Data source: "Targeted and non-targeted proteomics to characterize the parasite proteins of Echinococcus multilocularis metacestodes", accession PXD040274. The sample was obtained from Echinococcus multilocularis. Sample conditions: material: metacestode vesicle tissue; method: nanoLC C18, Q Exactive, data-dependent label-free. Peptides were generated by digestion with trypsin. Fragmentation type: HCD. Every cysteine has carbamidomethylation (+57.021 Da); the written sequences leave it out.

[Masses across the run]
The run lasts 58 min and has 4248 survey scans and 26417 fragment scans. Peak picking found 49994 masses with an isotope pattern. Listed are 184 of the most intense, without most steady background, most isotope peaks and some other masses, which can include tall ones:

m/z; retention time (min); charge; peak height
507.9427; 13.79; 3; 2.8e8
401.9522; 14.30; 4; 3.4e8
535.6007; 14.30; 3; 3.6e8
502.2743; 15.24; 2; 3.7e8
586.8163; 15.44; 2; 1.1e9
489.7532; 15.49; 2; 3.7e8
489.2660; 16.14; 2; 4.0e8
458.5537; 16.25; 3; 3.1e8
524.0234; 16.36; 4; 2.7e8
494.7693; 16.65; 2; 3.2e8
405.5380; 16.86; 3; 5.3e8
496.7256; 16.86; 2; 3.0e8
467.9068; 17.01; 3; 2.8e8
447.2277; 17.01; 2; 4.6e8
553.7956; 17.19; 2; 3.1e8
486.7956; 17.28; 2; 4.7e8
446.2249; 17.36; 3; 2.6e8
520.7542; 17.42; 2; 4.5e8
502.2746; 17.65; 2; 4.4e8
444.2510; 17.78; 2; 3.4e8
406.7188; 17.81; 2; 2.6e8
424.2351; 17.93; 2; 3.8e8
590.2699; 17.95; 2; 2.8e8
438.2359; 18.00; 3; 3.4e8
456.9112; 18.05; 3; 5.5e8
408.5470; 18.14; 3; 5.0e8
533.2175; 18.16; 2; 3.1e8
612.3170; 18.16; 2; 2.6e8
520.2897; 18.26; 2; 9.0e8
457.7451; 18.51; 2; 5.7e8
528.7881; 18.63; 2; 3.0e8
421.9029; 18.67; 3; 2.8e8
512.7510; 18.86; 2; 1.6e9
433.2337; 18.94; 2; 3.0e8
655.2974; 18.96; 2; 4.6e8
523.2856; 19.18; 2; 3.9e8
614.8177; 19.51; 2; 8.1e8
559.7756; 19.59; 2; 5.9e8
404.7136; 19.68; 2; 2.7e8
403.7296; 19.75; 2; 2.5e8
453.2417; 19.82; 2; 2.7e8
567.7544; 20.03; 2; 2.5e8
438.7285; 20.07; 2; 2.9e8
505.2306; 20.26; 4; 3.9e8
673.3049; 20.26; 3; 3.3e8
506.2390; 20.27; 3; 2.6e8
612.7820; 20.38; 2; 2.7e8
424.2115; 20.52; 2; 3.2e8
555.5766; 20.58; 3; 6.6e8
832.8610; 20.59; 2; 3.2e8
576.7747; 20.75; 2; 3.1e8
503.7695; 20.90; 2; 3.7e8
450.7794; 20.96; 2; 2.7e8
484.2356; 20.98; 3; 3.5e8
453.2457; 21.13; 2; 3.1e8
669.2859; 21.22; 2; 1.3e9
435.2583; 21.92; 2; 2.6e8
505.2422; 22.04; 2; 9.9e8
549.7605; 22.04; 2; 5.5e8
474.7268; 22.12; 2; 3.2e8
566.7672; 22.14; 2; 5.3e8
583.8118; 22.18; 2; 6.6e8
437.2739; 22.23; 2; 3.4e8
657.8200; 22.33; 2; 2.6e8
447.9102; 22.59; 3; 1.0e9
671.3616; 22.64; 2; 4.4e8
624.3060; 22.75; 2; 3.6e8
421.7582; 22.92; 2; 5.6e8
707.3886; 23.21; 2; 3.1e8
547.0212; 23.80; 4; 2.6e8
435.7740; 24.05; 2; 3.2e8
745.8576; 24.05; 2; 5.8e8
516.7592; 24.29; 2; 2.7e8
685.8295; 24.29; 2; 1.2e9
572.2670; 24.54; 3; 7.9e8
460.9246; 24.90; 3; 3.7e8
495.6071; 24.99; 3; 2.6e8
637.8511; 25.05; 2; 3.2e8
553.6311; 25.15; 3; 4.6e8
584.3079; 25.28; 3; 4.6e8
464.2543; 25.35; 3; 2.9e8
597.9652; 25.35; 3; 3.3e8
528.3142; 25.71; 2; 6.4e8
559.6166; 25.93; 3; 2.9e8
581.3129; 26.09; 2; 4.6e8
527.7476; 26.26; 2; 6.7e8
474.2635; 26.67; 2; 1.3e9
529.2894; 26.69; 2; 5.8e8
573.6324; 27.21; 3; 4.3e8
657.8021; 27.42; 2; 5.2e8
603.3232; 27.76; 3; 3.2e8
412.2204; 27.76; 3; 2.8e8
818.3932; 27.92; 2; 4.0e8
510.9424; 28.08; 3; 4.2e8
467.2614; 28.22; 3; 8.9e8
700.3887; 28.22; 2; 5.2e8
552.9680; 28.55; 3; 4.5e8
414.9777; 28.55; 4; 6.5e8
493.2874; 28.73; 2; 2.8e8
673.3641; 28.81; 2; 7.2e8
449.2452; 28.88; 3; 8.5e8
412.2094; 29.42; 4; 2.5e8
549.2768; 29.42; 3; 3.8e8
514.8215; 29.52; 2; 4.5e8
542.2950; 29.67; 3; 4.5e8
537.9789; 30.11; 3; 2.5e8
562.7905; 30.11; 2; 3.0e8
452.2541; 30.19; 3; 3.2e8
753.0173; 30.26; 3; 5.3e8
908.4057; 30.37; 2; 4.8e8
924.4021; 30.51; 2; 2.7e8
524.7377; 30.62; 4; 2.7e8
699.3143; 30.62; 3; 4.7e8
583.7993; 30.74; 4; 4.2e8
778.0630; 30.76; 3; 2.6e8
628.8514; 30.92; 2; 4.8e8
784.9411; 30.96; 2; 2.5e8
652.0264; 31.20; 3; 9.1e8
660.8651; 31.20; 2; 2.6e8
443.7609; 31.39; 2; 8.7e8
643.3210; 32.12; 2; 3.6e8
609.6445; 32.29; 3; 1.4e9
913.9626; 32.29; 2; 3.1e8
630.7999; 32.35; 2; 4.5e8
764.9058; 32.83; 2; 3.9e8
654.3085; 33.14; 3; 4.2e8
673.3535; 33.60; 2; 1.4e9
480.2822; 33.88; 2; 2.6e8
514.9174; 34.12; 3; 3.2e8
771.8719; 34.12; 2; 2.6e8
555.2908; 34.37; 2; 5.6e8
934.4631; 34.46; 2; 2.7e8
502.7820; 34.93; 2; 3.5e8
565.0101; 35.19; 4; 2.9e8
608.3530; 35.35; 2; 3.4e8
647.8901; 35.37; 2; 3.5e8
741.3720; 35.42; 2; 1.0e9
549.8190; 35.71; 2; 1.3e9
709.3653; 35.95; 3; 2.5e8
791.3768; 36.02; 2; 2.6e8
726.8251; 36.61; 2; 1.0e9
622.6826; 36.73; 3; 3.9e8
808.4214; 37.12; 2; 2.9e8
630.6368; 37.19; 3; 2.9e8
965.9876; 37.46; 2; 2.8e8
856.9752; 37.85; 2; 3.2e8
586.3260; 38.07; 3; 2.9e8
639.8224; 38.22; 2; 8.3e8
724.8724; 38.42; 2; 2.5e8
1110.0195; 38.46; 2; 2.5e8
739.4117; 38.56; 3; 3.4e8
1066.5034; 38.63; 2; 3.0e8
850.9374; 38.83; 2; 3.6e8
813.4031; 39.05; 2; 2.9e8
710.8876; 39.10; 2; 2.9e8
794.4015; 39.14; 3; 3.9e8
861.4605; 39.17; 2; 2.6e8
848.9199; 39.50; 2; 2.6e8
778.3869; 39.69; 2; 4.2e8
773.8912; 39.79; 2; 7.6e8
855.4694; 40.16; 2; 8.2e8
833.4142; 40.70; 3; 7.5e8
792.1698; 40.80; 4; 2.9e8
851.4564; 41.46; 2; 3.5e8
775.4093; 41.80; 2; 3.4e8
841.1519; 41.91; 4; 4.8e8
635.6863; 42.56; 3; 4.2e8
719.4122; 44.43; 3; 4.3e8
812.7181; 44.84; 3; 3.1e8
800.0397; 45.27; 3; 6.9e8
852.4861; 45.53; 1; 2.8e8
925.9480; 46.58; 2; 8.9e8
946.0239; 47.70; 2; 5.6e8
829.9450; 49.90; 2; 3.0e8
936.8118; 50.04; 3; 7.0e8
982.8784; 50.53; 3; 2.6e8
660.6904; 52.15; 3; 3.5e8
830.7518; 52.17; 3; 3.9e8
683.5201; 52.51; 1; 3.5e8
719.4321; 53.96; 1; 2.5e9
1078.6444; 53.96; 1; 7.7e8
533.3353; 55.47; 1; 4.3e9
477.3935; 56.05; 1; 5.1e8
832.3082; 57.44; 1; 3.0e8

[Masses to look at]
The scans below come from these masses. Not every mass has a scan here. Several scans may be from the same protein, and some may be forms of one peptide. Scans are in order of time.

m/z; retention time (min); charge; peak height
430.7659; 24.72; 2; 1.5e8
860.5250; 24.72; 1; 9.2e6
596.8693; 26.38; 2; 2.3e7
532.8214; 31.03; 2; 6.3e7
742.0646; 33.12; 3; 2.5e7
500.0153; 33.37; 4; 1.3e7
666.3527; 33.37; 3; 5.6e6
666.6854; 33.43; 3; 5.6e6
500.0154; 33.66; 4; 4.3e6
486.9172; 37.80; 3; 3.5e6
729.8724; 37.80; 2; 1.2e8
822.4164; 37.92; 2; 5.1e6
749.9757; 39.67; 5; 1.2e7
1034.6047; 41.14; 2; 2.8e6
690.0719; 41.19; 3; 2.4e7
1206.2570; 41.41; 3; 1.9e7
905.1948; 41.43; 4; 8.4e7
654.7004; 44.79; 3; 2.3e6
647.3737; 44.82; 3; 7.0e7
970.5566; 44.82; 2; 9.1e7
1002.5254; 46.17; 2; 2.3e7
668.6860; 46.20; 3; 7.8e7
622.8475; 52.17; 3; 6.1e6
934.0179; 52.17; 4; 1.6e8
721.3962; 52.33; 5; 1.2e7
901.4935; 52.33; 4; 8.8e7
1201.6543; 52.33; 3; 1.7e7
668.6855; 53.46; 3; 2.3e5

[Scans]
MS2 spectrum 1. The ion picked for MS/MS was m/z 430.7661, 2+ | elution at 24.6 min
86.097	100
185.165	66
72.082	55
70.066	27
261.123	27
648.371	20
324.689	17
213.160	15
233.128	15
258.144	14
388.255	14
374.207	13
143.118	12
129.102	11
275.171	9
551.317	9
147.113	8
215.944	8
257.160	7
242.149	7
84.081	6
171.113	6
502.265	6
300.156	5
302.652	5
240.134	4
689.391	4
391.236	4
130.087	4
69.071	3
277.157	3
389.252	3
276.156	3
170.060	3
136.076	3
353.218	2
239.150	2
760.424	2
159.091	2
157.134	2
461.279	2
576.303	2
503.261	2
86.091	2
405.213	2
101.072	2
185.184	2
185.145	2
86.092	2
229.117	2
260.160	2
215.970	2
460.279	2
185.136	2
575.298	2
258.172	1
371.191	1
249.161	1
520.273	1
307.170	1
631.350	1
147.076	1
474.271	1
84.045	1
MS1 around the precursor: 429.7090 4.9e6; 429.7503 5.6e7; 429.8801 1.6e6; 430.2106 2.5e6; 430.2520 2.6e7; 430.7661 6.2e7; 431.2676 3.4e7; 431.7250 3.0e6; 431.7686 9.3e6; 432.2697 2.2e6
Ions assigned:
y1	147.113
y2	275.171
y3	388.255
y4	551.317
y5	648.371
y5(2+)	324.689
b2	213.160
y1-H2O	129.102
y1-NH3	130.087
y2-H2O	257.160
y2-NH3	258.144
y5-NH3	631.350
a2	185.165
internal PY-CO	233.128
internal LQ	242.149
internal YL-CO	249.161
internal PY	261.123
internal YL	277.157
internal PYL	374.207
internal YLQ	405.213
internal PYLQ	502.265
Imm-P	70.066
Imm-V	72.082
Imm-Q-NH3	84.045
Imm-K-NH3	84.081
Imm-L/I	86.097
Imm-Q	101.072
Imm-Y	136.076
Putative peptide: IVPYLQK
Match confidence: confident, 99%

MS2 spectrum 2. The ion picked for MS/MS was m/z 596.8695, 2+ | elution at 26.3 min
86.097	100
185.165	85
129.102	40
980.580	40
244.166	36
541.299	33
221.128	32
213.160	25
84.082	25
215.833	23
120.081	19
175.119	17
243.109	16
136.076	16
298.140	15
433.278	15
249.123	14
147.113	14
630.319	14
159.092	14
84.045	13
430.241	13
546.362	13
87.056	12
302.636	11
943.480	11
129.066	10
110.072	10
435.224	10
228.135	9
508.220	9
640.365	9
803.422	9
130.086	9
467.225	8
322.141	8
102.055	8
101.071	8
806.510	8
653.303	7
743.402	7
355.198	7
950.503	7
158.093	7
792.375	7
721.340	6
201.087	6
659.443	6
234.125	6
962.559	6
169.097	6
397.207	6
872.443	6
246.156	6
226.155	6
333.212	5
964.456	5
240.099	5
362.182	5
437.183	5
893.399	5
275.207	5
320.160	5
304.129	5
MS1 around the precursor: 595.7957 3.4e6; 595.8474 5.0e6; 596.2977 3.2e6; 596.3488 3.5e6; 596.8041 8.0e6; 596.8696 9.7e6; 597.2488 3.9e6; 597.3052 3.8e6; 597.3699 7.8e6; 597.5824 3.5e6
Ions assigned:
y1	147.113
y2	275.207
y4	433.278
y5	546.362
y6	659.443
y7	806.510
y9	980.580
b2	213.160
y1-H2O	129.102
y1-NH3	130.086
y9-H2O	962.559
a2	185.165
internal SSF-H2O	304.129
internal SSF	322.141
internal SSFI	435.224
Imm-K-NH3	84.082
Imm-L/I	86.097
Imm-F	120.081
Putative peptide: IVSSFIIGTKK
Match confidence: confident, 99%
Looks chimeric with: AGNFYVPAEPK (2+, m/z 596.80): b2 129.066, b3 243.109, y2 244.166, y5 541.299, y6 640.365, y8 950.503

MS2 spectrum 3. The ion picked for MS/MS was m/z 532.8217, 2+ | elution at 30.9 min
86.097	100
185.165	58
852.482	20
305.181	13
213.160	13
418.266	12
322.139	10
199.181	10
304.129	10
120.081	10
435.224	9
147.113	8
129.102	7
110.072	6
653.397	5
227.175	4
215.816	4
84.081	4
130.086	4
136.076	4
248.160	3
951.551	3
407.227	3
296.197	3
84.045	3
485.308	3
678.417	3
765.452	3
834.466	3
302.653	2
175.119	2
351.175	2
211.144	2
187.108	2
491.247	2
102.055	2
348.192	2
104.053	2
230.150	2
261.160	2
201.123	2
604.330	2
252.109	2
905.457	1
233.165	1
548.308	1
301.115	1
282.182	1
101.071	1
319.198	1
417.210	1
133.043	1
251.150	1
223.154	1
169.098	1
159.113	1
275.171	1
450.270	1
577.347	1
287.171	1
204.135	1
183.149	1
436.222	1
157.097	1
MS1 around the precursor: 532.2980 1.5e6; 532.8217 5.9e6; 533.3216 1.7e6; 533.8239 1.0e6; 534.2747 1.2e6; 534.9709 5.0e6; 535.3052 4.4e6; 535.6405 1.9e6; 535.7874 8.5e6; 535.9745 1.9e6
Relative to scan 2, the neutral mass is about 128.10 Da lighter. Shared peaks include that scan's b2 and y1. Shifted by that mass: that scan's y4 to 305.181 (y3 here), y5 to 418.266 (y4 here), y7 to 678.417 (y6 here), y9 to 852.482 (y8 here).
Ions assigned:
y1	147.113
y2	248.160
y3	305.181
y4	418.266
y6	678.417
y7	765.452
y8	852.482
y9	951.551
b2	213.160
y1-H2O	129.102
y1-NH3	130.086
y2-H2O	230.150
y3-H2O	287.171
y8-H2O	834.466
b3-H2O	282.182
a2	185.165
internal VS-CO	159.113
internal VS-H2O	169.098
internal VS	187.108
internal II-CO	199.181
internal II	227.175
internal FI-CO	233.165
internal FI	261.160
internal SSF-H2O	304.129
internal SSF	322.139
internal SFI	348.192
internal SSFI	435.224
Imm-K-NH3	84.081
Imm-L/I	86.097
Imm-F	120.081
Putative peptide: IVSSFIIGTK
Match confidence: confident, 99%

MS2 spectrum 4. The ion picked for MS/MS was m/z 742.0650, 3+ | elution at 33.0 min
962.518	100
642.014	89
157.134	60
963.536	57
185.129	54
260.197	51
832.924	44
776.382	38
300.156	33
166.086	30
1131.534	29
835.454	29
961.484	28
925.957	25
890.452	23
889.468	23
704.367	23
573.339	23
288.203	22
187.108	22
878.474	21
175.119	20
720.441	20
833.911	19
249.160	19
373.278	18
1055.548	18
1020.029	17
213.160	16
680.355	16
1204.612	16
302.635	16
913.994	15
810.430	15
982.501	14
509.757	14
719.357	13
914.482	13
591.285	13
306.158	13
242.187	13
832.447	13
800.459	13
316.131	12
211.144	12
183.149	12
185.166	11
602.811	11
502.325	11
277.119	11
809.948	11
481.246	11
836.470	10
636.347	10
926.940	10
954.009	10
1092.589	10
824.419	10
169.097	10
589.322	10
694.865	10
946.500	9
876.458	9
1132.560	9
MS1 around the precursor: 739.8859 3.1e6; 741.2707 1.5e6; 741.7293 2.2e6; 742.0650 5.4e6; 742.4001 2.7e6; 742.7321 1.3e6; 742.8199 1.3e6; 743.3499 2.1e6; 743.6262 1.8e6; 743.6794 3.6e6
Ions assigned:
y2	260.197
y3	373.278
y4	502.325
y6	720.441
y7	835.454
y8	963.536
y9	1092.589
y13(2+)	809.948
y14(2+)	878.474
y15(2+)	913.994
y16(2+)	962.518
y16(3+)	642.014
y17(2+)	1020.029
y17(3+)	680.355
y18(2+)	1055.548
b2	185.129
b3	300.156
b8	890.452
b9(2+)	509.757
b12(2+)	694.865
b16(2+)	925.957
b17(2+)	982.501
y2-H2O	242.187
y16-NH3(2+)	954.009
a2	157.134
internal PA	169.097
internal FE	277.119
internal PAH	306.158
internal PAHREQ	719.357
Putative peptide: IADPAHREQLEKDAFEILK picked at isotope +1
Match confidence: confident, 99%

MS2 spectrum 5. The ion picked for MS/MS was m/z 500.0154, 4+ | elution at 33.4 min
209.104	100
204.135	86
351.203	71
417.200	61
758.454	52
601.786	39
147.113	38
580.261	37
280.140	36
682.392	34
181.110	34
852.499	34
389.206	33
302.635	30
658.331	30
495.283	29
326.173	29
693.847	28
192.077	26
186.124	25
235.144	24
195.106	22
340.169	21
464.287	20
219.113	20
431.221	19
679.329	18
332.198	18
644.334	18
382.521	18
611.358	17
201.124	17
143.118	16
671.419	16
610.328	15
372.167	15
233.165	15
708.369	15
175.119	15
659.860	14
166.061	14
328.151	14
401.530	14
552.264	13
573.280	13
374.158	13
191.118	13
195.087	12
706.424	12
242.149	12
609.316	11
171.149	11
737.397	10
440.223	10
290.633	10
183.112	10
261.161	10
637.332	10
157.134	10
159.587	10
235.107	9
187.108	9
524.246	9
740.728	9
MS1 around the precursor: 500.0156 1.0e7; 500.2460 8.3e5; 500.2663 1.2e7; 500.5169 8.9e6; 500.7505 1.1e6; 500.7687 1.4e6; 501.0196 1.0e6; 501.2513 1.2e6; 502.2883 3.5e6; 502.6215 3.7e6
Ions assigned:
y1	147.113
y2	204.135
y3	351.203
y4	464.287
y5	611.358
y6	682.392
y8	852.499
y9(2+)	495.283
y11(2+)	610.328
y12(2+)	659.860
b2	209.104
b3	280.140
b4	417.200
b5	580.261
b5(2+)	290.633
b6	679.329
b6(2+)	340.169
b8(2+)	440.223
b10(2+)	573.280
b10(3+)	382.521
b11(2+)	601.786
b11(3+)	401.530
b12(2+)	658.331
b13(2+)	693.847
y2-H2O	186.124
y2-NH3	187.108
b8-H2O(2+)	431.221
a2	181.110
a4	389.206
a5	552.264
internal VT-H2O	183.112
internal AF-CO	191.118
internal HG	195.087
internal VT	201.124
internal AF	219.113
internal FL-CO	233.165
internal GIA	242.149
internal FL	261.161
internal IAF	332.198
internal AHY	372.167
Putative peptide: AHAHYVVTEHGIAFLFGK
Match confidence: confident, 99%

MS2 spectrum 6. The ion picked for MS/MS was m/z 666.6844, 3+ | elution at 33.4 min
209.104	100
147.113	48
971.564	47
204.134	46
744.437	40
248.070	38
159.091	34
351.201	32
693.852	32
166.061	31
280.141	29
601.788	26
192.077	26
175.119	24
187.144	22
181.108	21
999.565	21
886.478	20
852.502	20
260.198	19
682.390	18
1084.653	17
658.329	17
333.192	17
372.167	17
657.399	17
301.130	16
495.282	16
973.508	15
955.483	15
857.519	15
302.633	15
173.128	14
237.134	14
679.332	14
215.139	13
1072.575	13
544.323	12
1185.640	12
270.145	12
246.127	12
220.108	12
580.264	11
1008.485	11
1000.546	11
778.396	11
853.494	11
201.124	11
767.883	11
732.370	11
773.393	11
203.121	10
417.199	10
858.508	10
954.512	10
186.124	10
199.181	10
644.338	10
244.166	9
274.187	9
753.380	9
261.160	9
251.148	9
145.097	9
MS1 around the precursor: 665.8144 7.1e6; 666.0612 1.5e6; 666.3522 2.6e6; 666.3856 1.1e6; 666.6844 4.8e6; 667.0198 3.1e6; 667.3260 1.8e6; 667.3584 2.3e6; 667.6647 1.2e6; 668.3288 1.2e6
Ions assigned:
y1	147.113
y2	204.134
y3	351.201
y6	682.390
y8	852.502
y9(2+)	495.282
b2	209.104
b3	280.141
b4	417.199
b5	580.264
b6	679.332
b7	778.396
b9	1008.485
b11(2+)	601.788
b12(2+)	658.329
b13(2+)	693.852
y2-H2O	186.124
y3-H2O	333.192
y17-H2O(2+)	954.512
a2	181.108
internal VT-CO	173.128
internal VT	201.124
internal FL	261.160
internal HY	301.130
internal AHY	372.167
Putative peptide: AHAHYVVTEHGIAFLFGK picked at isotope +1
Match confidence: confident, 99%

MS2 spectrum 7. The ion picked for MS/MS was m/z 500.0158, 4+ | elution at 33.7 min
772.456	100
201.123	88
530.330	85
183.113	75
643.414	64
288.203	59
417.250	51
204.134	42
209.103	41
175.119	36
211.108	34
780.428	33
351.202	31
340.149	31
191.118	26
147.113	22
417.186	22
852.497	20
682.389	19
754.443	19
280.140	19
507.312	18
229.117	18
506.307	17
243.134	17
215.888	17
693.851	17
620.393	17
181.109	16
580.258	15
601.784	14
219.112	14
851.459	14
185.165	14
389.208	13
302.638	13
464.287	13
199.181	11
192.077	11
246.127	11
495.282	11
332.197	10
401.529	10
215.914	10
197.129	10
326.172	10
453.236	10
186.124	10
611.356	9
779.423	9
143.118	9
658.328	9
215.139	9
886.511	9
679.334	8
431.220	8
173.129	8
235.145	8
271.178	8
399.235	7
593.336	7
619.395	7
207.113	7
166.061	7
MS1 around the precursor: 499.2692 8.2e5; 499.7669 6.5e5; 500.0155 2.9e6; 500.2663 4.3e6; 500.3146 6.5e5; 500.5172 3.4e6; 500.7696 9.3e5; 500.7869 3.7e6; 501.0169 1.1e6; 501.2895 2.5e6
Same precursor as scan 5 and at about the same time. Recurring here: scan 5's y1, y2, y3, y4, y5, y6, y8 and y9(2+).
Ions assigned:
y1	147.113
y2	204.134
y3	351.202
y4	464.287
y5	611.356
y6	682.389
y8	852.497
y9(2+)	495.282
b2	209.103
b3	280.140
b5	580.258
b6	679.334
b11(2+)	601.784
b11(3+)	401.529
b12(2+)	658.328
b13(2+)	693.851
y2-H2O	186.124
b8-H2O(2+)	431.220
a2	181.109
internal IAF	332.197
Putative peptide: AHAHYVVTEHGIAFLFGK
Match confidence: confident, 99%

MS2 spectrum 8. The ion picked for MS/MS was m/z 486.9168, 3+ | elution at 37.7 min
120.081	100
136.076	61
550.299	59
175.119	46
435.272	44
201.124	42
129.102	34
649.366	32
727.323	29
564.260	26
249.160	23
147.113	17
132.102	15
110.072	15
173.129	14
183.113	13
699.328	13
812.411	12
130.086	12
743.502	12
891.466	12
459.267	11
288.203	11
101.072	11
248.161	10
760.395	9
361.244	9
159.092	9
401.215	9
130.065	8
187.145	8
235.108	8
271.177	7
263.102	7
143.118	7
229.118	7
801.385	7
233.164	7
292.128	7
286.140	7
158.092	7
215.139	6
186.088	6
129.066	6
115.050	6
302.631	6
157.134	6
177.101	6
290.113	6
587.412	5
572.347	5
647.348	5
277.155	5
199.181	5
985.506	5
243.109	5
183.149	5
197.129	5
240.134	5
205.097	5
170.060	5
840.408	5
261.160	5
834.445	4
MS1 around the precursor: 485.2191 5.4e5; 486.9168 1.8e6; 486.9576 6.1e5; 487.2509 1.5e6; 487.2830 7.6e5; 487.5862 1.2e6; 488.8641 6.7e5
Ions assigned:
y1	175.119
y2	288.203
y3	435.272
y4	550.299
y5	649.366
y7	834.445
y8	891.466
b2	277.155
y1-NH3	158.092
y2-NH3	271.177
y6-NH3	760.395
a2	249.160
internal GG	115.050
internal GF-CO	177.101
internal GQ	186.088
internal GF	205.097
internal FL-CO	233.164
internal DF-CO	235.108
internal GGQ	243.109
internal FL	261.160
internal DF	263.102
internal SGF	292.128
Imm-Q	101.072
Imm-F	120.081
Imm-Y	136.076
Putative peptide: IYSGFGGQVDFLR
Match confidence: confident, 99%

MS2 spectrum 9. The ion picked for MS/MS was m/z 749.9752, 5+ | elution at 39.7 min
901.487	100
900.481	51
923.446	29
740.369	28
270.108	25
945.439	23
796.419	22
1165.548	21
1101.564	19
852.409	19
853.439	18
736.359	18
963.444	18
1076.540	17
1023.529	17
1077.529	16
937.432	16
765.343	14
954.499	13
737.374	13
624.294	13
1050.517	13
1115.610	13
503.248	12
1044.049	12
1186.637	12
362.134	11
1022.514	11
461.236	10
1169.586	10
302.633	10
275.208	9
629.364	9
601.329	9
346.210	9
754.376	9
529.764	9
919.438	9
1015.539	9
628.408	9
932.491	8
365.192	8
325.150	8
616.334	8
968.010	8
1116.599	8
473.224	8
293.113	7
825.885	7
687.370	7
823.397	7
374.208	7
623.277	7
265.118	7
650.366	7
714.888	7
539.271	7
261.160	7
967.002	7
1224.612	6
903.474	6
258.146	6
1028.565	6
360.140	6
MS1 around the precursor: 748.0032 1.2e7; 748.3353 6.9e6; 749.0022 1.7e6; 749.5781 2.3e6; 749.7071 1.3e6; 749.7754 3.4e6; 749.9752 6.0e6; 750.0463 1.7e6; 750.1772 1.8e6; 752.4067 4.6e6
Ions assigned:
y2	275.208
y5	629.364
y8	900.481
y9	1028.565
y10	1115.610
y11	1186.637
y12(2+)	650.366
y13(2+)	714.888
y14(2+)	796.419
y16(2+)	901.487
y16(3+)	601.329
y17(2+)	967.002
y18(2+)	1015.539
y19(2+)	1044.049
y20(2+)	1101.564
b6	623.277
b7	736.359
b8	823.397
b9	937.432
b10	1050.517
b11	1165.548
y4-NH3(2+)	258.146
b9-H2O	919.438
b18-NH3(2+)	963.444
internal YT	265.118
internal DGP	270.108
internal YE	293.113
internal PLY	374.208
internal PLYE	503.248
internal PLYEL	616.334
internal PLYELA	687.370
Putative peptide: GDAEIHISNIDYTIDGPMPLYELASKPSSPQEKK picked at isotope +2
Match confidence: confident, 99%

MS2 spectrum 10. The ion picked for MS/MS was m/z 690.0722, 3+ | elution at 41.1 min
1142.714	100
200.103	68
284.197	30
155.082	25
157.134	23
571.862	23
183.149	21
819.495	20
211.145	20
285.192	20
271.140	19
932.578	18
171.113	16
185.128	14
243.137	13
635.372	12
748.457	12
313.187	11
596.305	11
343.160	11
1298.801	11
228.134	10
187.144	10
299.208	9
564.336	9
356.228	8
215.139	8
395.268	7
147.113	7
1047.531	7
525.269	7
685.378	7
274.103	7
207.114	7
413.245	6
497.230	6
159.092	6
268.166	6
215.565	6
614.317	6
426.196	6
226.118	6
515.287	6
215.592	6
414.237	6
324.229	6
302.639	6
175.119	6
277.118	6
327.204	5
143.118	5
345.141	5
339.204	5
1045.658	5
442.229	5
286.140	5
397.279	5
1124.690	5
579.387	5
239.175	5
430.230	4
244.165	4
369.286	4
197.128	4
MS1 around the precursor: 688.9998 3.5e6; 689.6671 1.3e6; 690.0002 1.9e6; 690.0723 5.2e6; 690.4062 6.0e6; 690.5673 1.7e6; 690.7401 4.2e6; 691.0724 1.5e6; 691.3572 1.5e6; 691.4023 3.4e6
Ions assigned:
y1	147.113
y5	564.336
y6	635.372
y7	748.457
y8	819.495
y9	932.578
y10	1045.658
y11	1142.714
y11(2+)	571.862
y13	1298.801
b3	200.103
b4	313.187
a4	285.192
internal GLG	228.134
internal TDG	274.103
internal DGL	286.140
internal PII	324.229
internal AAIA	327.204
internal DGLG	343.160
internal ATDG	345.141
internal PIIA	395.268
internal PIIALA	579.387
Putative peptide: GAAIATDGLGVPIIALASTTKK
Match confidence: confident, 99%

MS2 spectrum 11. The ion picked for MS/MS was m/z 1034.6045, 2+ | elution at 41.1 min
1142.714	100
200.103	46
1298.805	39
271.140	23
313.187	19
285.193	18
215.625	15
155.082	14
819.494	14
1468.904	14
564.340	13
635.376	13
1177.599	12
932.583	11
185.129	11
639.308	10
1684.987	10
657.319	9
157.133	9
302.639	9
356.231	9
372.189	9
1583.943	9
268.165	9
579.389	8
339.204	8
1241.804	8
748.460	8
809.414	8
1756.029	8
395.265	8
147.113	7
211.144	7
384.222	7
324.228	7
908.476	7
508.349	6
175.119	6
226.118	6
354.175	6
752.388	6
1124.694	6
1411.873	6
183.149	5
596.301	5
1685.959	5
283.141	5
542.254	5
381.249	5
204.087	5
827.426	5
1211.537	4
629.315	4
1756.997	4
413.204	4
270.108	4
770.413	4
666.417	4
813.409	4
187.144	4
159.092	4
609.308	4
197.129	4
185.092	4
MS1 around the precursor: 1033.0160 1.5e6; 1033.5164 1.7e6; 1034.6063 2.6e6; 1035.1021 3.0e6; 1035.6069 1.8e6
Same neutral mass as scan 10, in a different charge state and at about the same time. Recurring here: scan 10's y1, y5, y6, y7, y8, y9, y11 and y13.
Ions assigned:
y1	147.113
y5	564.340
y6	635.376
y7	748.460
y8	819.494
y9	932.583
y11	1142.714
y12	1241.804
y13	1298.805
y14	1411.873
y15	1468.904
y16	1583.943
y17	1684.987
y18	1756.029
b3	200.103
b4	313.187
b5	384.222
b8	657.319
b9	770.413
b10	827.426
y11-H2O	1124.694
b8-H2O	639.308
b9-H2O	752.388
b10-H2O	809.414
b11-H2O	908.476
a4	285.193
a5	356.231
internal AI-CO	157.133
internal PI-CO	183.149
internal AI	185.129
internal VP	197.129
internal PI	211.144
internal PII	324.228
internal PIIA	395.265
internal PIIAL	508.349
internal PIIALA	579.389
Putative peptide: GAAIATDGLGVPIIALASTTKK
Match confidence: confident, 99%

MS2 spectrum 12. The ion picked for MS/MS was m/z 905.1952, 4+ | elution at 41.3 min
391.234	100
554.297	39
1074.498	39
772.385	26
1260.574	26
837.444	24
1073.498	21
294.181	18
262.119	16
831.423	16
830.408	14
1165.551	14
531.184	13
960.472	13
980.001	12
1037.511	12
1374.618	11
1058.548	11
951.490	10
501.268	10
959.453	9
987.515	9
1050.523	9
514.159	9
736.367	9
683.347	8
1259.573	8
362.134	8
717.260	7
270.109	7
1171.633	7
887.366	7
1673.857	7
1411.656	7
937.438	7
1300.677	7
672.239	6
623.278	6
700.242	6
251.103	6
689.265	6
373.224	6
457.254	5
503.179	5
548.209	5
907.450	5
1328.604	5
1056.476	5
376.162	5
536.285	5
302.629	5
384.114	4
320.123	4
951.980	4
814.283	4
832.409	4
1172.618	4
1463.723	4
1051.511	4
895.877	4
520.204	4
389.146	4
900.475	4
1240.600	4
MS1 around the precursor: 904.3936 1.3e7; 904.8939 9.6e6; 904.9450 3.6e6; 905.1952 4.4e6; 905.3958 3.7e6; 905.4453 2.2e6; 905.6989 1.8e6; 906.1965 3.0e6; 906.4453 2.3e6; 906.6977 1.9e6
Ions assigned:
y4	501.268
y7	772.385
y8	900.475
y9	987.515
y10	1058.548
y11	1171.633
y12	1300.677
y13	1463.723
y15(2+)	837.444
y17(2+)	951.490
y18(2+)	980.001
y19(2+)	1037.511
b6	623.278
b7	736.367
b9	937.438
b10	1050.523
b11	1165.551
b12	1328.604
b13-H2O	1411.656
internal DGP	270.109
Putative peptide: GDAEIHISNIDYTIDGPMPLYELASKPSSPQEK picked at isotope +2
Match confidence: confident, 99%

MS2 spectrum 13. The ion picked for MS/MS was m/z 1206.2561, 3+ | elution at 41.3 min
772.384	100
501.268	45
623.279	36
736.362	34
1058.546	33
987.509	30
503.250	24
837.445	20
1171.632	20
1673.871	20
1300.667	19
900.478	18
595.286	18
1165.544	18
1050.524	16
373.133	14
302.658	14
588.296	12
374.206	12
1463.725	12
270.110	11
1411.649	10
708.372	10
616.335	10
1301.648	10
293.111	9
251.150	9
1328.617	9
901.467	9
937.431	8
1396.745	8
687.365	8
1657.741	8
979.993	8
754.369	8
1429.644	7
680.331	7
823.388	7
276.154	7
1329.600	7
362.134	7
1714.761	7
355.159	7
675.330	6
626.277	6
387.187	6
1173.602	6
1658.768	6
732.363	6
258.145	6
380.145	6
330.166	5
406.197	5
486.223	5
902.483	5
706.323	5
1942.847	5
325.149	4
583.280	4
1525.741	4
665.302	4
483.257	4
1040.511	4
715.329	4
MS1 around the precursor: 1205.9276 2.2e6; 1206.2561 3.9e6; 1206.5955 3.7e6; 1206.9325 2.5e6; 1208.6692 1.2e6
Ions assigned:
y2	276.154
y4	501.268
y5	588.296
y6	675.330
y7	772.384
y8	900.478
y9	987.509
y10	1058.546
y11	1171.632
y12	1300.667
y13	1463.725
y13(2+)	732.363
y15	1673.871
y15(2+)	837.445
y18(2+)	979.993
b4	373.133
b5	486.223
b6	623.279
b7	736.362
b8	823.388
b9	937.431
b10	1050.524
b11	1165.544
b11(2+)	583.280
b12	1328.617
b13	1429.644
b13(2+)	715.329
b15	1657.741
b16	1714.761
b18	1942.847
y2-H2O	258.145
y3-NH3	387.187
y4-H2O	483.257
y7-H2O	754.369
b13-H2O	1411.649
b13-H2O(2+)	706.323
b14-NH3	1525.741
a6	595.286
internal IH	251.150
internal DGP	270.110
internal YE	293.111
internal TID	330.166
internal PQE	355.159
internal DYT-H2O	362.134
internal PLY	374.206
internal DYT	380.145
internal LYE	406.197
internal PLYE	503.250
internal PLYEL	616.335
internal PSSPQE	626.277
internal PLYELA	687.365
Putative peptide: GDAEIHISNIDYTIDGPMPLYELASKPSSPQEK picked at isotope +1
Match confidence: confident, 99%

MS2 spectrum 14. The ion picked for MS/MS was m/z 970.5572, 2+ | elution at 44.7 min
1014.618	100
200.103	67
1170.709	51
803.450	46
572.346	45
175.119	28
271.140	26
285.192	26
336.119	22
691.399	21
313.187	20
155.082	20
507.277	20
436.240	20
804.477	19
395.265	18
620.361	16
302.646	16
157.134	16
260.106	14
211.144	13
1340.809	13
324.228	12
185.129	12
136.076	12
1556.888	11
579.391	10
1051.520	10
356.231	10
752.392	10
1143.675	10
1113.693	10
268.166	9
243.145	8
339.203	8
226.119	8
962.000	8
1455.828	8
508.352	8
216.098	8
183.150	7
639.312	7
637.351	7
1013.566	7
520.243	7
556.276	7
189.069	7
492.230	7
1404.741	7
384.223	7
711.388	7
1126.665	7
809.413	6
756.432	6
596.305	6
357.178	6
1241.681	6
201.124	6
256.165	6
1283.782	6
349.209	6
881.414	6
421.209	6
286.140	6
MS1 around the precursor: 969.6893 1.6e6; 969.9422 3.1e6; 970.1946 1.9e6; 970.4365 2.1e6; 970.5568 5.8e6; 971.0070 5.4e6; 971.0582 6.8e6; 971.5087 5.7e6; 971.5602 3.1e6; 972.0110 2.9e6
Relative to scan 11, this peptide measures about 128.09 Da lighter. Shared peaks include scan 11's b3, b4 and b5. Shifted by that mass: scan 11's y5 to 436.240 (y4 here), y6 to 507.277 (y5 here), y7 to 620.361 (y6 here), y8 to 691.399 (y7 here), y9 to 804.477 (y8 here).
Ions assigned:
y3	349.209
y4	436.240
y5	507.277
y6	620.361
y7	691.399
y8	804.477
y10	1014.618
y11	1113.693
y12	1170.709
y13	1283.782
y14	1340.809
y15	1455.828
y16	1556.888
b3	200.103
b4	313.187
b5	384.223
b8-H2O	639.312
b9-H2O	752.392
b10-H2O	809.413
a4	285.192
a5	356.231
internal AI-CO	157.134
internal PI-CO	183.150
internal AI	185.129
internal PI	211.144
internal AAI	256.165
internal DGL	286.140
internal PII	324.228
internal PIIA	395.265
internal PIIAL	508.352
Putative peptide: GAAIATDGLGVPIIALASTTK
Match confidence: confident, 99%

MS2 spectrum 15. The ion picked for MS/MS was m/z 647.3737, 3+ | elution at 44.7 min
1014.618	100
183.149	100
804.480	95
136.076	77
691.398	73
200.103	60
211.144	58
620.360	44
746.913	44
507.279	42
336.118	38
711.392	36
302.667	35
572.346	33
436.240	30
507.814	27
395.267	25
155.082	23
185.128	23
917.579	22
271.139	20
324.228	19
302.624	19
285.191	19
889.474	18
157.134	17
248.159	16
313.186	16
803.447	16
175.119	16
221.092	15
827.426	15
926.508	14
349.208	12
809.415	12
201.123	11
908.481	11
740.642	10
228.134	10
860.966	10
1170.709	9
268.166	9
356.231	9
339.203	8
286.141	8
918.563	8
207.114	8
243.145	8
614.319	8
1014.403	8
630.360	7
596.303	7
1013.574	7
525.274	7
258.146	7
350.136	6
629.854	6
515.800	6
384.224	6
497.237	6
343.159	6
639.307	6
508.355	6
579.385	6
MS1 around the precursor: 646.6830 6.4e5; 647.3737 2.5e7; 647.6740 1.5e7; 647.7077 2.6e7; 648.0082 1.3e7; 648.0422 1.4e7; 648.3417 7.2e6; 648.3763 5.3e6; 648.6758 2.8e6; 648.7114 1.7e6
Same neutral mass as scan 14, at another charge and at about the same time. The peaks in common include that scan's y3, y4, y5, y6, y7, y8, y10 and y12.
Ions assigned:
y2	248.159
y3	349.208
y4	436.240
y5	507.279
y6	620.360
y7	691.398
y8	804.480
y10	1014.618
y10(2+)	507.814
y12	1170.709
b3	200.103
b4	313.186
b5	384.224
b10	827.426
b8-H2O	639.307
b10-H2O	809.415
b11-H2O	908.481
a4	285.191
a5	356.231
internal AI-CO	157.134
internal PI-CO	183.149
internal AI	185.128
internal PI	211.144
internal GLG	228.134
internal DGL	286.141
internal PII	324.228
internal DGLG	343.159
internal PIIA	395.267
internal PIIALA	579.385
Putative peptide: GAAIATDGLGVPIIALASTTK
Match confidence: confident, 99%

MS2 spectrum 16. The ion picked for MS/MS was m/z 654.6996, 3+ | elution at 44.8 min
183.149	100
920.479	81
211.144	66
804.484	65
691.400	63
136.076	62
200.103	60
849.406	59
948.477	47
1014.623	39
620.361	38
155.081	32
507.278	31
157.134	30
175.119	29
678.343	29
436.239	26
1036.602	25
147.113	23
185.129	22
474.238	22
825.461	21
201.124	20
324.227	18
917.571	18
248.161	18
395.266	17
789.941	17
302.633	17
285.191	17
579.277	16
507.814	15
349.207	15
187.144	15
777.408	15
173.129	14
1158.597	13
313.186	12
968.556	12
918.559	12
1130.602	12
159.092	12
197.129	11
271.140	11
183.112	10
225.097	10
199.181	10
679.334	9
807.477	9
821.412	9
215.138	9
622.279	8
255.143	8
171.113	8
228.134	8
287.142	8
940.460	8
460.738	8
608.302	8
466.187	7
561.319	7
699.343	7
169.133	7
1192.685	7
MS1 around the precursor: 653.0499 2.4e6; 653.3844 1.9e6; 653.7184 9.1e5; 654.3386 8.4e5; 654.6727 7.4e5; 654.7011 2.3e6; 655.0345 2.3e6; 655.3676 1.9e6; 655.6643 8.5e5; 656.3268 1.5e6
Against scan 14, this peptide measures about 21.98 Da heavier. Shared peaks include that scan's b4, y3, y4, y5, y6, y7, y8 and y10.
Ions assigned:
y1	147.113
y2	248.161
y3	349.207
y4	436.239
y5	507.278
y6	620.361
y7	691.400
y8	804.484
y9	917.571
y10	1014.623
y10(2+)	507.814
y16(2+)	789.941
y17(2+)	825.461
b3	200.103
b4	313.186
b7	622.279
b10	849.406
b11	948.477
a4	285.191
a10	821.412
a11	920.479
internal AI-CO	157.134
internal VP-CO	169.133
internal GL	171.113
internal PI-CO	183.149
internal AI	185.129
internal VP	197.129
internal PI	211.144
internal GLG	228.134
internal PII	324.227
internal PIIA	395.266
Putative peptide: GAAIATDGLGVPIIALASTTK with a sodium ion in place of a proton (+21.982 Da) (unlocalised)
Match confidence: fairly confident, 90%

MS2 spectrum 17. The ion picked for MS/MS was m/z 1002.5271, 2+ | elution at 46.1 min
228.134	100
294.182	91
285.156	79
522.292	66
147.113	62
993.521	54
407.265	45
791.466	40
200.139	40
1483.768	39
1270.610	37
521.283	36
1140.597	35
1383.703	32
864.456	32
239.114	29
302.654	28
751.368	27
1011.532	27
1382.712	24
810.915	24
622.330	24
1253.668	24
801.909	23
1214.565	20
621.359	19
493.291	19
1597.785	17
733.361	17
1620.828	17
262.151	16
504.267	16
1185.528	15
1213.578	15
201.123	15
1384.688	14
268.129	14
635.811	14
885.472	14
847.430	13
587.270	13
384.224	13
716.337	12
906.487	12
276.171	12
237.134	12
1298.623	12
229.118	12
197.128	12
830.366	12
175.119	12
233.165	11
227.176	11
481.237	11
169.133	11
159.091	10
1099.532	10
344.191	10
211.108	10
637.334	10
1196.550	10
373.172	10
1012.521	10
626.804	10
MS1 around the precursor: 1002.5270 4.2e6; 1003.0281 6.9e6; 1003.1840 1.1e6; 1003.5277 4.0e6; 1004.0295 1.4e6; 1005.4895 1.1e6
Ions assigned:
y1	147.113
y2	294.182
y3	407.265
y4	522.292
y5	621.359
y7	791.466
y8	906.487
y9	993.521
y10	1140.597
y11	1253.668
y12	1382.712
y13	1483.768
y14	1620.828
y14(2+)	810.915
b2	228.134
b3	285.156
b4	384.224
b5	521.283
b6	622.330
b7	751.368
b8	864.456
b9	1011.532
b11	1213.578
b12	1270.610
b12(2+)	635.811
b13	1383.703
b15	1597.785
y2-H2O	276.171
y14-H2O(2+)	801.909
b2-NH3	211.108
b3-NH3	268.129
b7-H2O	733.361
b8-NH3	847.430
b11-NH3	1196.550
b12-H2O(2+)	626.804
a2	200.139
a5	493.291
internal DL-CO	201.123
internal DL	229.118
internal VH	237.134
internal HT	239.114
internal SDGL	373.172
internal HTEL	481.237
Putative peptide: NLGVHTELFSDGLVDLFK
Match confidence: confident, 99%

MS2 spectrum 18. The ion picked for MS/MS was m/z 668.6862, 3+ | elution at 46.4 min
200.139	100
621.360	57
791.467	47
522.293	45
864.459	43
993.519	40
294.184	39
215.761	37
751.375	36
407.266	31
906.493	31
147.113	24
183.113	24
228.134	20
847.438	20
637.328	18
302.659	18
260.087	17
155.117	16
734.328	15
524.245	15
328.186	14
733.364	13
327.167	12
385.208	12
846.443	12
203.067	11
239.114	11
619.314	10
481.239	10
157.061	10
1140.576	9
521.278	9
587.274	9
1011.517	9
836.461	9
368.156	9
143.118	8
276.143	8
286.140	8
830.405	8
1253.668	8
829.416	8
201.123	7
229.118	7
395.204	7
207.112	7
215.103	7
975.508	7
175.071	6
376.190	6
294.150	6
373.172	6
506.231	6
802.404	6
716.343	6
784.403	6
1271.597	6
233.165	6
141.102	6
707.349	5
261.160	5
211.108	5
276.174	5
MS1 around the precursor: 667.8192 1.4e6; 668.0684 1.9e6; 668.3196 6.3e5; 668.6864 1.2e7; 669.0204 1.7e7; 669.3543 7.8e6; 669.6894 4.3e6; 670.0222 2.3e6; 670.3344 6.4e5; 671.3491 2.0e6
Same neutral mass as scan 17, in a different charge state and at about the same time. Shared peaks include scan 17's y3, y4, y5, y7, y8, y9, y10 and y11.
Ions assigned:
y1	147.113
y2	294.184
y3	407.266
y4	522.293
y5	621.360
y7	791.467
y8	906.493
y9	993.519
y10	1140.576
y11	1253.668
b2	228.134
b5	521.278
b7	751.375
b7(2+)	376.190
b8	864.459
b9	1011.517
y9-H2O	975.508
y14-NH3(2+)	802.404
b2-NH3	211.108
b6-H2O(2+)	302.659
b7-H2O	733.364
b8-H2O	846.443
b8-NH3	847.438
a2	200.139
a8	836.461
internal SD-CO	175.071
internal DL-CO	201.123
internal SD	203.067
internal VD	215.103
internal DL	229.118
internal LF-CO	233.165
internal HT	239.114
internal SDG	260.087
internal LF	261.160
internal DGL	286.140
internal LVD	328.186
internal HTE	368.156
internal SDGL	373.172
internal DGLV	385.208
internal GVHT	395.204
internal HTEL	481.239
Putative peptide: NLGVHTELFSDGLVDLFK
Match confidence: confident, 99%

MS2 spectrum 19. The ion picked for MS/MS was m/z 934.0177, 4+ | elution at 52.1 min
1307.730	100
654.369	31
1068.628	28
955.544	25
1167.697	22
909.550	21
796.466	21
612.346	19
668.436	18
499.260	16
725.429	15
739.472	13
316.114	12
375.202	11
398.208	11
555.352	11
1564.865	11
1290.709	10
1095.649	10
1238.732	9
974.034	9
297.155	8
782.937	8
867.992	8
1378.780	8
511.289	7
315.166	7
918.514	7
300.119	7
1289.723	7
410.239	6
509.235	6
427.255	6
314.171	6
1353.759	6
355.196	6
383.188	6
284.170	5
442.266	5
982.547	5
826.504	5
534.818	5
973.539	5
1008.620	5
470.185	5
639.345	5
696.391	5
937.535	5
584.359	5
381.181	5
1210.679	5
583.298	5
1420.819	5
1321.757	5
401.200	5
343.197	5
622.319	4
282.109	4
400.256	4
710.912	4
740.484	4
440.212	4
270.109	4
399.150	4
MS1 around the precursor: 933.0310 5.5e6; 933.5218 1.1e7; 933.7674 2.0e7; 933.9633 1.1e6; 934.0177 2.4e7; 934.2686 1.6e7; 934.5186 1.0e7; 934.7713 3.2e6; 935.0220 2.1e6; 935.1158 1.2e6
Ions assigned:
y2	284.170
y4	499.260
y5	612.346
y6	725.429
y7	796.466
y8	909.550
y9	1008.620
y10	1095.649
y11	1210.679
y12	1307.730
y12(2+)	654.369
y13	1420.819
y13(2+)	710.912
y15	1564.865
y15(2+)	782.937
y17(2+)	867.992
y18(2+)	918.514
y19(2+)	982.547
b4	442.266
b5	555.352
b6	668.436
b7	739.472
b8	826.504
b9	955.544
b10	1068.628
b10(2+)	534.818
b11	1167.697
b12	1238.732
b13	1353.759
y12-H2O	1289.723
y12-NH3	1290.709
y19-H2O(2+)	973.539
y19-NH3(2+)	974.034
b9-H2O	937.535
internal PDS-H2O	282.109
internal PDS	300.119
internal IAE	314.171
internal GIGS	315.166
internal ADE	316.114
internal TLQ	343.197
internal GSIP	355.196
internal IASE	401.200
internal IAEL	427.255
Putative peptide: KIAELIASELVADEATLQTGIGSIPDSVLALLTNHK picked at isotope +2
Match confidence: confident, 98%

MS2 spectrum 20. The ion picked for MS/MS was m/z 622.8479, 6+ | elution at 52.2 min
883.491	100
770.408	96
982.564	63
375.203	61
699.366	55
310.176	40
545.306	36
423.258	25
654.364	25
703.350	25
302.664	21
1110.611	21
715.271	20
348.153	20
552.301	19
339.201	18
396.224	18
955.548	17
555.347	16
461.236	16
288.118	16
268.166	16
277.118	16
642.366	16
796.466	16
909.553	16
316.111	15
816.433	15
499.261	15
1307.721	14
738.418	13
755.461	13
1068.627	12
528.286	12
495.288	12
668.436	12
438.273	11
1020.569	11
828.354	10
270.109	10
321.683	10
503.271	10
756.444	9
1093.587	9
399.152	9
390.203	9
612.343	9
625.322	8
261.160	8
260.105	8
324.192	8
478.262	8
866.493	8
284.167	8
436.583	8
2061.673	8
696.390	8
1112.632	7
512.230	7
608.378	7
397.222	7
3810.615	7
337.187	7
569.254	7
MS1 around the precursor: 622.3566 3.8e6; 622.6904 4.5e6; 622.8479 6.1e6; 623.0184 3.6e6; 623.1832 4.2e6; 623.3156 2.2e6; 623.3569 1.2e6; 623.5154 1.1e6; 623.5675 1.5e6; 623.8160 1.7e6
Ions assigned:
y2	284.167
y4	499.261
y5	612.343
y7	796.466
y8	909.553
y12	1307.721
y12(2+)	654.364
y12(3+)	436.583
b5	555.347
b6	668.436
b9	955.548
b10	1068.627
Putative peptide: KIAELIASELVADEATLQTGIGSIPDSVLALLTNHK picked at isotope +1
Match confidence: fairly confident, 90%

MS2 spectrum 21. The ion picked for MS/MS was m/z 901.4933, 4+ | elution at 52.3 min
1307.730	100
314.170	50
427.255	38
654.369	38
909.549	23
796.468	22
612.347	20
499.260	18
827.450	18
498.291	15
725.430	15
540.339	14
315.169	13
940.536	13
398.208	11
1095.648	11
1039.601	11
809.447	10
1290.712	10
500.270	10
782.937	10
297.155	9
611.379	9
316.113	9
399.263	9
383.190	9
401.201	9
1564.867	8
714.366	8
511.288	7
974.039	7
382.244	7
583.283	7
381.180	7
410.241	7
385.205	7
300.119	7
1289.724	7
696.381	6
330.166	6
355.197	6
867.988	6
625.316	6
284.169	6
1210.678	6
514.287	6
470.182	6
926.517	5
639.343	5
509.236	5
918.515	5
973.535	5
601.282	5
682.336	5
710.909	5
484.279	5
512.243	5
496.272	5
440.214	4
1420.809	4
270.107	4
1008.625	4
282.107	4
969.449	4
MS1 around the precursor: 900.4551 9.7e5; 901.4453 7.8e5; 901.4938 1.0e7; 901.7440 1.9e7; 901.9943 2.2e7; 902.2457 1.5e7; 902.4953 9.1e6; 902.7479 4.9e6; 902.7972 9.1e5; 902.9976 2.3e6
Ions assigned:
y2	284.169
y4	499.260
y5	612.347
y6	725.430
y7	796.468
y8	909.549
y9	1008.625
y10	1095.648
y11	1210.678
y12	1307.730
y12(2+)	654.369
y13	1420.809
y13(2+)	710.909
y15	1564.867
y15(2+)	782.937
y17(2+)	867.988
y18(2+)	918.515
b3	314.170
b4	427.255
b5	540.339
b6	611.379
b8	827.450
b9	940.536
b10	1039.601
y12-H2O	1289.724
y12-NH3	1290.712
y19-H2O(2+)	973.535
y19-NH3(2+)	974.039
b8-H2O	809.447
internal PDS-H2O	282.107
internal PDS	300.119
internal ADE	316.113
internal SEL	330.166
internal GSIP	355.197
internal IASE	401.201
Putative peptide: IAELIASELVADEATLQTGIGSIPDSVLALLTNHK
Match confidence: confident, 99%

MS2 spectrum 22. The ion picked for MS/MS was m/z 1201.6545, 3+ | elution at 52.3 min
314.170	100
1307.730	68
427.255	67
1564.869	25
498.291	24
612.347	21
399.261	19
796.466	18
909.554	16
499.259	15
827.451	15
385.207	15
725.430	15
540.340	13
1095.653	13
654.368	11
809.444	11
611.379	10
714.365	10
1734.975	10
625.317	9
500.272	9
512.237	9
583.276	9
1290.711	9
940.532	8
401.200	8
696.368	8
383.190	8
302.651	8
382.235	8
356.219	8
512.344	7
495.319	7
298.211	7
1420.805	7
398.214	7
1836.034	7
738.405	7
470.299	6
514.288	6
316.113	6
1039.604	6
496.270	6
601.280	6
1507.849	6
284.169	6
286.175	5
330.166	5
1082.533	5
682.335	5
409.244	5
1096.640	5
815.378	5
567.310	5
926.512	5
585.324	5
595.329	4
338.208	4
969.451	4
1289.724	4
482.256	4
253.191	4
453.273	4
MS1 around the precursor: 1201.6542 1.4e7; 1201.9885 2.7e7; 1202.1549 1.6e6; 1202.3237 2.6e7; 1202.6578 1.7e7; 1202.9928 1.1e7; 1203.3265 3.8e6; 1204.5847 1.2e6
The same neutral mass as scan 21, at another charge and at about the same time. The peaks in common include scan 21's y6, y7, y8, y10, y12, y12(2+), y13 and y15.
Ions assigned:
y2	284.169
y3	398.214
y4	499.259
y5	612.347
y6	725.430
y7	796.466
y8	909.554
y10	1095.653
y12	1307.730
y12(2+)	654.368
y13	1420.805
y14	1507.849
y15	1564.869
y17	1734.975
y18	1836.034
b3	314.170
b4	427.255
b5	540.340
b6	611.379
b8	827.451
b9	940.532
b10	1039.604
y12-H2O	1289.724
y12-NH3	1290.711
b4-H2O	409.244
b8-H2O	809.444
a3	286.175
a4	399.261
a5	512.344
internal LIA	298.211
internal ADE	316.113
internal SEL	330.166
internal ELI-H2O	338.208
internal ELI	356.219
internal IASE	401.200
Putative peptide: IAELIASELVADEATLQTGIGSIPDSVLALLTNHK
Match confidence: confident, 99%

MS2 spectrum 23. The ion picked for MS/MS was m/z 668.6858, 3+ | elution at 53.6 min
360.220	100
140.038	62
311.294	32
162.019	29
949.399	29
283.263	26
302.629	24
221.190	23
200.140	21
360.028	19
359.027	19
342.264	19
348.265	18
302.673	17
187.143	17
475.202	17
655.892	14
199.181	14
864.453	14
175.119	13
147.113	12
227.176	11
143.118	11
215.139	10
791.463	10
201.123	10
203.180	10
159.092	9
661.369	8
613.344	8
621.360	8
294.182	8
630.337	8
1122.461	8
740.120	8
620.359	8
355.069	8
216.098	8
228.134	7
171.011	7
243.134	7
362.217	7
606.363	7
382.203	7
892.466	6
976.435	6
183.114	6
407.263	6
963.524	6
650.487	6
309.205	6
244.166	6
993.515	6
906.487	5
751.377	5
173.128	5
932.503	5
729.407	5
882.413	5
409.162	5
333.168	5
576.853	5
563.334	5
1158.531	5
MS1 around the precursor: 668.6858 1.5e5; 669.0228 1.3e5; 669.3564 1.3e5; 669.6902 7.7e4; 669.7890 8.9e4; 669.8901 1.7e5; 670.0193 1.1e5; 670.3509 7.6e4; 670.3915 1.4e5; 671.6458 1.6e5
The same precursor as scan 18, but 7 min later. Recurring here: scan 18's b8, y1, y2, y3, y5, y7, y8 and y9.
Ions assigned:
y1	147.113
y2	294.182
y3	407.263
y5	621.360
y7	791.463
y8	906.487
y9	993.515
b2	228.134
b7	751.377
b8	864.453
y5-NH3(2+)	302.673
a2	200.140
Putative peptide: NLGVHTELFSDGLVDLFK
Match confidence: fairly confident, 90%

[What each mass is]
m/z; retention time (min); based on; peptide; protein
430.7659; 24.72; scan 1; IVPYLQK; Acetyl coenzyme A hydrolase transferase (A0A068YM40)
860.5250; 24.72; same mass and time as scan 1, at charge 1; IVPYLQK; Acetyl coenzyme A hydrolase transferase (A0A068YM40)
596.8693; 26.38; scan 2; IVSSFIIGTKK; Acetyl coenzyme A hydrolase transferase (A0A068YM40)
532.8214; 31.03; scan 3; IVSSFIIGTK; Acetyl coenzyme A hydrolase transferase (A0A068YM40)
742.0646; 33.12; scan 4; IADPAHREQLEKDAFEILK picked at isotope +1; Acetyl coenzyme A hydrolase transferase (A0A068YM40)
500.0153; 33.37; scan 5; AHAHYVVTEHGIAFLFGK; Acetyl coenzyme A hydrolase transferase (A0A068YM40)
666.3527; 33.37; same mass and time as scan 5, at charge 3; AHAHYVVTEHGIAFLFGK; Acetyl coenzyme A hydrolase transferase (A0A068YM40)
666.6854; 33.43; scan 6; AHAHYVVTEHGIAFLFGK picked at isotope +1; Acetyl coenzyme A hydrolase transferase (A0A068YM40)
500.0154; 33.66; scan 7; AHAHYVVTEHGIAFLFGK; Acetyl coenzyme A hydrolase transferase (A0A068YM40)
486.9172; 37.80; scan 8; IYSGFGGQVDFLR; Acetyl coenzyme A hydrolase transferase (A0A068YM40)
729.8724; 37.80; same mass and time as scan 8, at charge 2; IYSGFGGQVDFLR; Acetyl coenzyme A hydrolase transferase (A0A068YM40)
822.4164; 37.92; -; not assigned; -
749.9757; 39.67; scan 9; GDAEIHISNIDYTIDGPMPLYELASKPSSPQEKK picked at isotope +2; Acetyl coenzyme A hydrolase transferase (A0A068YM40)
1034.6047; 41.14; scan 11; GAAIATDGLGVPIIALASTTKK; Acetyl coenzyme A hydrolase transferase (A0A068YM40)
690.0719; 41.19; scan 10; GAAIATDGLGVPIIALASTTKK; Acetyl coenzyme A hydrolase transferase (A0A068YM40)
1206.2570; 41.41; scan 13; GDAEIHISNIDYTIDGPMPLYELASKPSSPQEK picked at isotope +1; Acetyl coenzyme A hydrolase transferase (A0A068YM40)
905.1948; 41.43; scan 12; GDAEIHISNIDYTIDGPMPLYELASKPSSPQEK picked at isotope +2; Acetyl coenzyme A hydrolase transferase (A0A068YM40)
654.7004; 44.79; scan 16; GAAIATDGLGVPIIALASTTK + a sodium ion in place of a proton (+21.982 Da) (site open); Acetyl coenzyme A hydrolase transferase (A0A068YM40)
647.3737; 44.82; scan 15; GAAIATDGLGVPIIALASTTK; Acetyl coenzyme A hydrolase transferase (A0A068YM40)
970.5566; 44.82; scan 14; GAAIATDGLGVPIIALASTTK; Acetyl coenzyme A hydrolase transferase (A0A068YM40)
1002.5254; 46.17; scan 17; NLGVHTELFSDGLVDLFK; Acetyl coenzyme A hydrolase transferase (A0A068YM40)
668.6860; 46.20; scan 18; NLGVHTELFSDGLVDLFK; Acetyl coenzyme A hydrolase transferase (A0A068YM40)
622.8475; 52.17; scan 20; KIAELIASELVADEATLQTGIGSIPDSVLALLTNHK picked at isotope +1; Acetyl coenzyme A hydrolase transferase (A0A068YM40)
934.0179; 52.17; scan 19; KIAELIASELVADEATLQTGIGSIPDSVLALLTNHK picked at isotope +2; Acetyl coenzyme A hydrolase transferase (A0A068YM40)
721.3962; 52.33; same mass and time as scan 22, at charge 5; IAELIASELVADEATLQTGIGSIPDSVLALLTNHK; Acetyl coenzyme A hydrolase transferase (A0A068YM40)
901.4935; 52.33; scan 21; IAELIASELVADEATLQTGIGSIPDSVLALLTNHK; Acetyl coenzyme A hydrolase transferase (A0A068YM40)
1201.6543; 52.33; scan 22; IAELIASELVADEATLQTGIGSIPDSVLALLTNHK; Acetyl coenzyme A hydrolase transferase (A0A068YM40)
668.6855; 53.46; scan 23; NLGVHTELFSDGLVDLFK; Acetyl coenzyme A hydrolase transferase (A0A068YM40)

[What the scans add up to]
- Scans 1, 2, 3, 4, 5, 6, 7, 8, 9, 10, 11, 12, 13, 14, 15, 16, 17, 18, 19, 20, 21, 22 and 23: 13 peptides of Acetyl coenzyme A hydrolase transferase (EmuJ_001087900, A0A068YM40). These scans cover residues 196-282, 298-308, 363-397, 402-408, 417-434 and 446-464 of its 506 residues.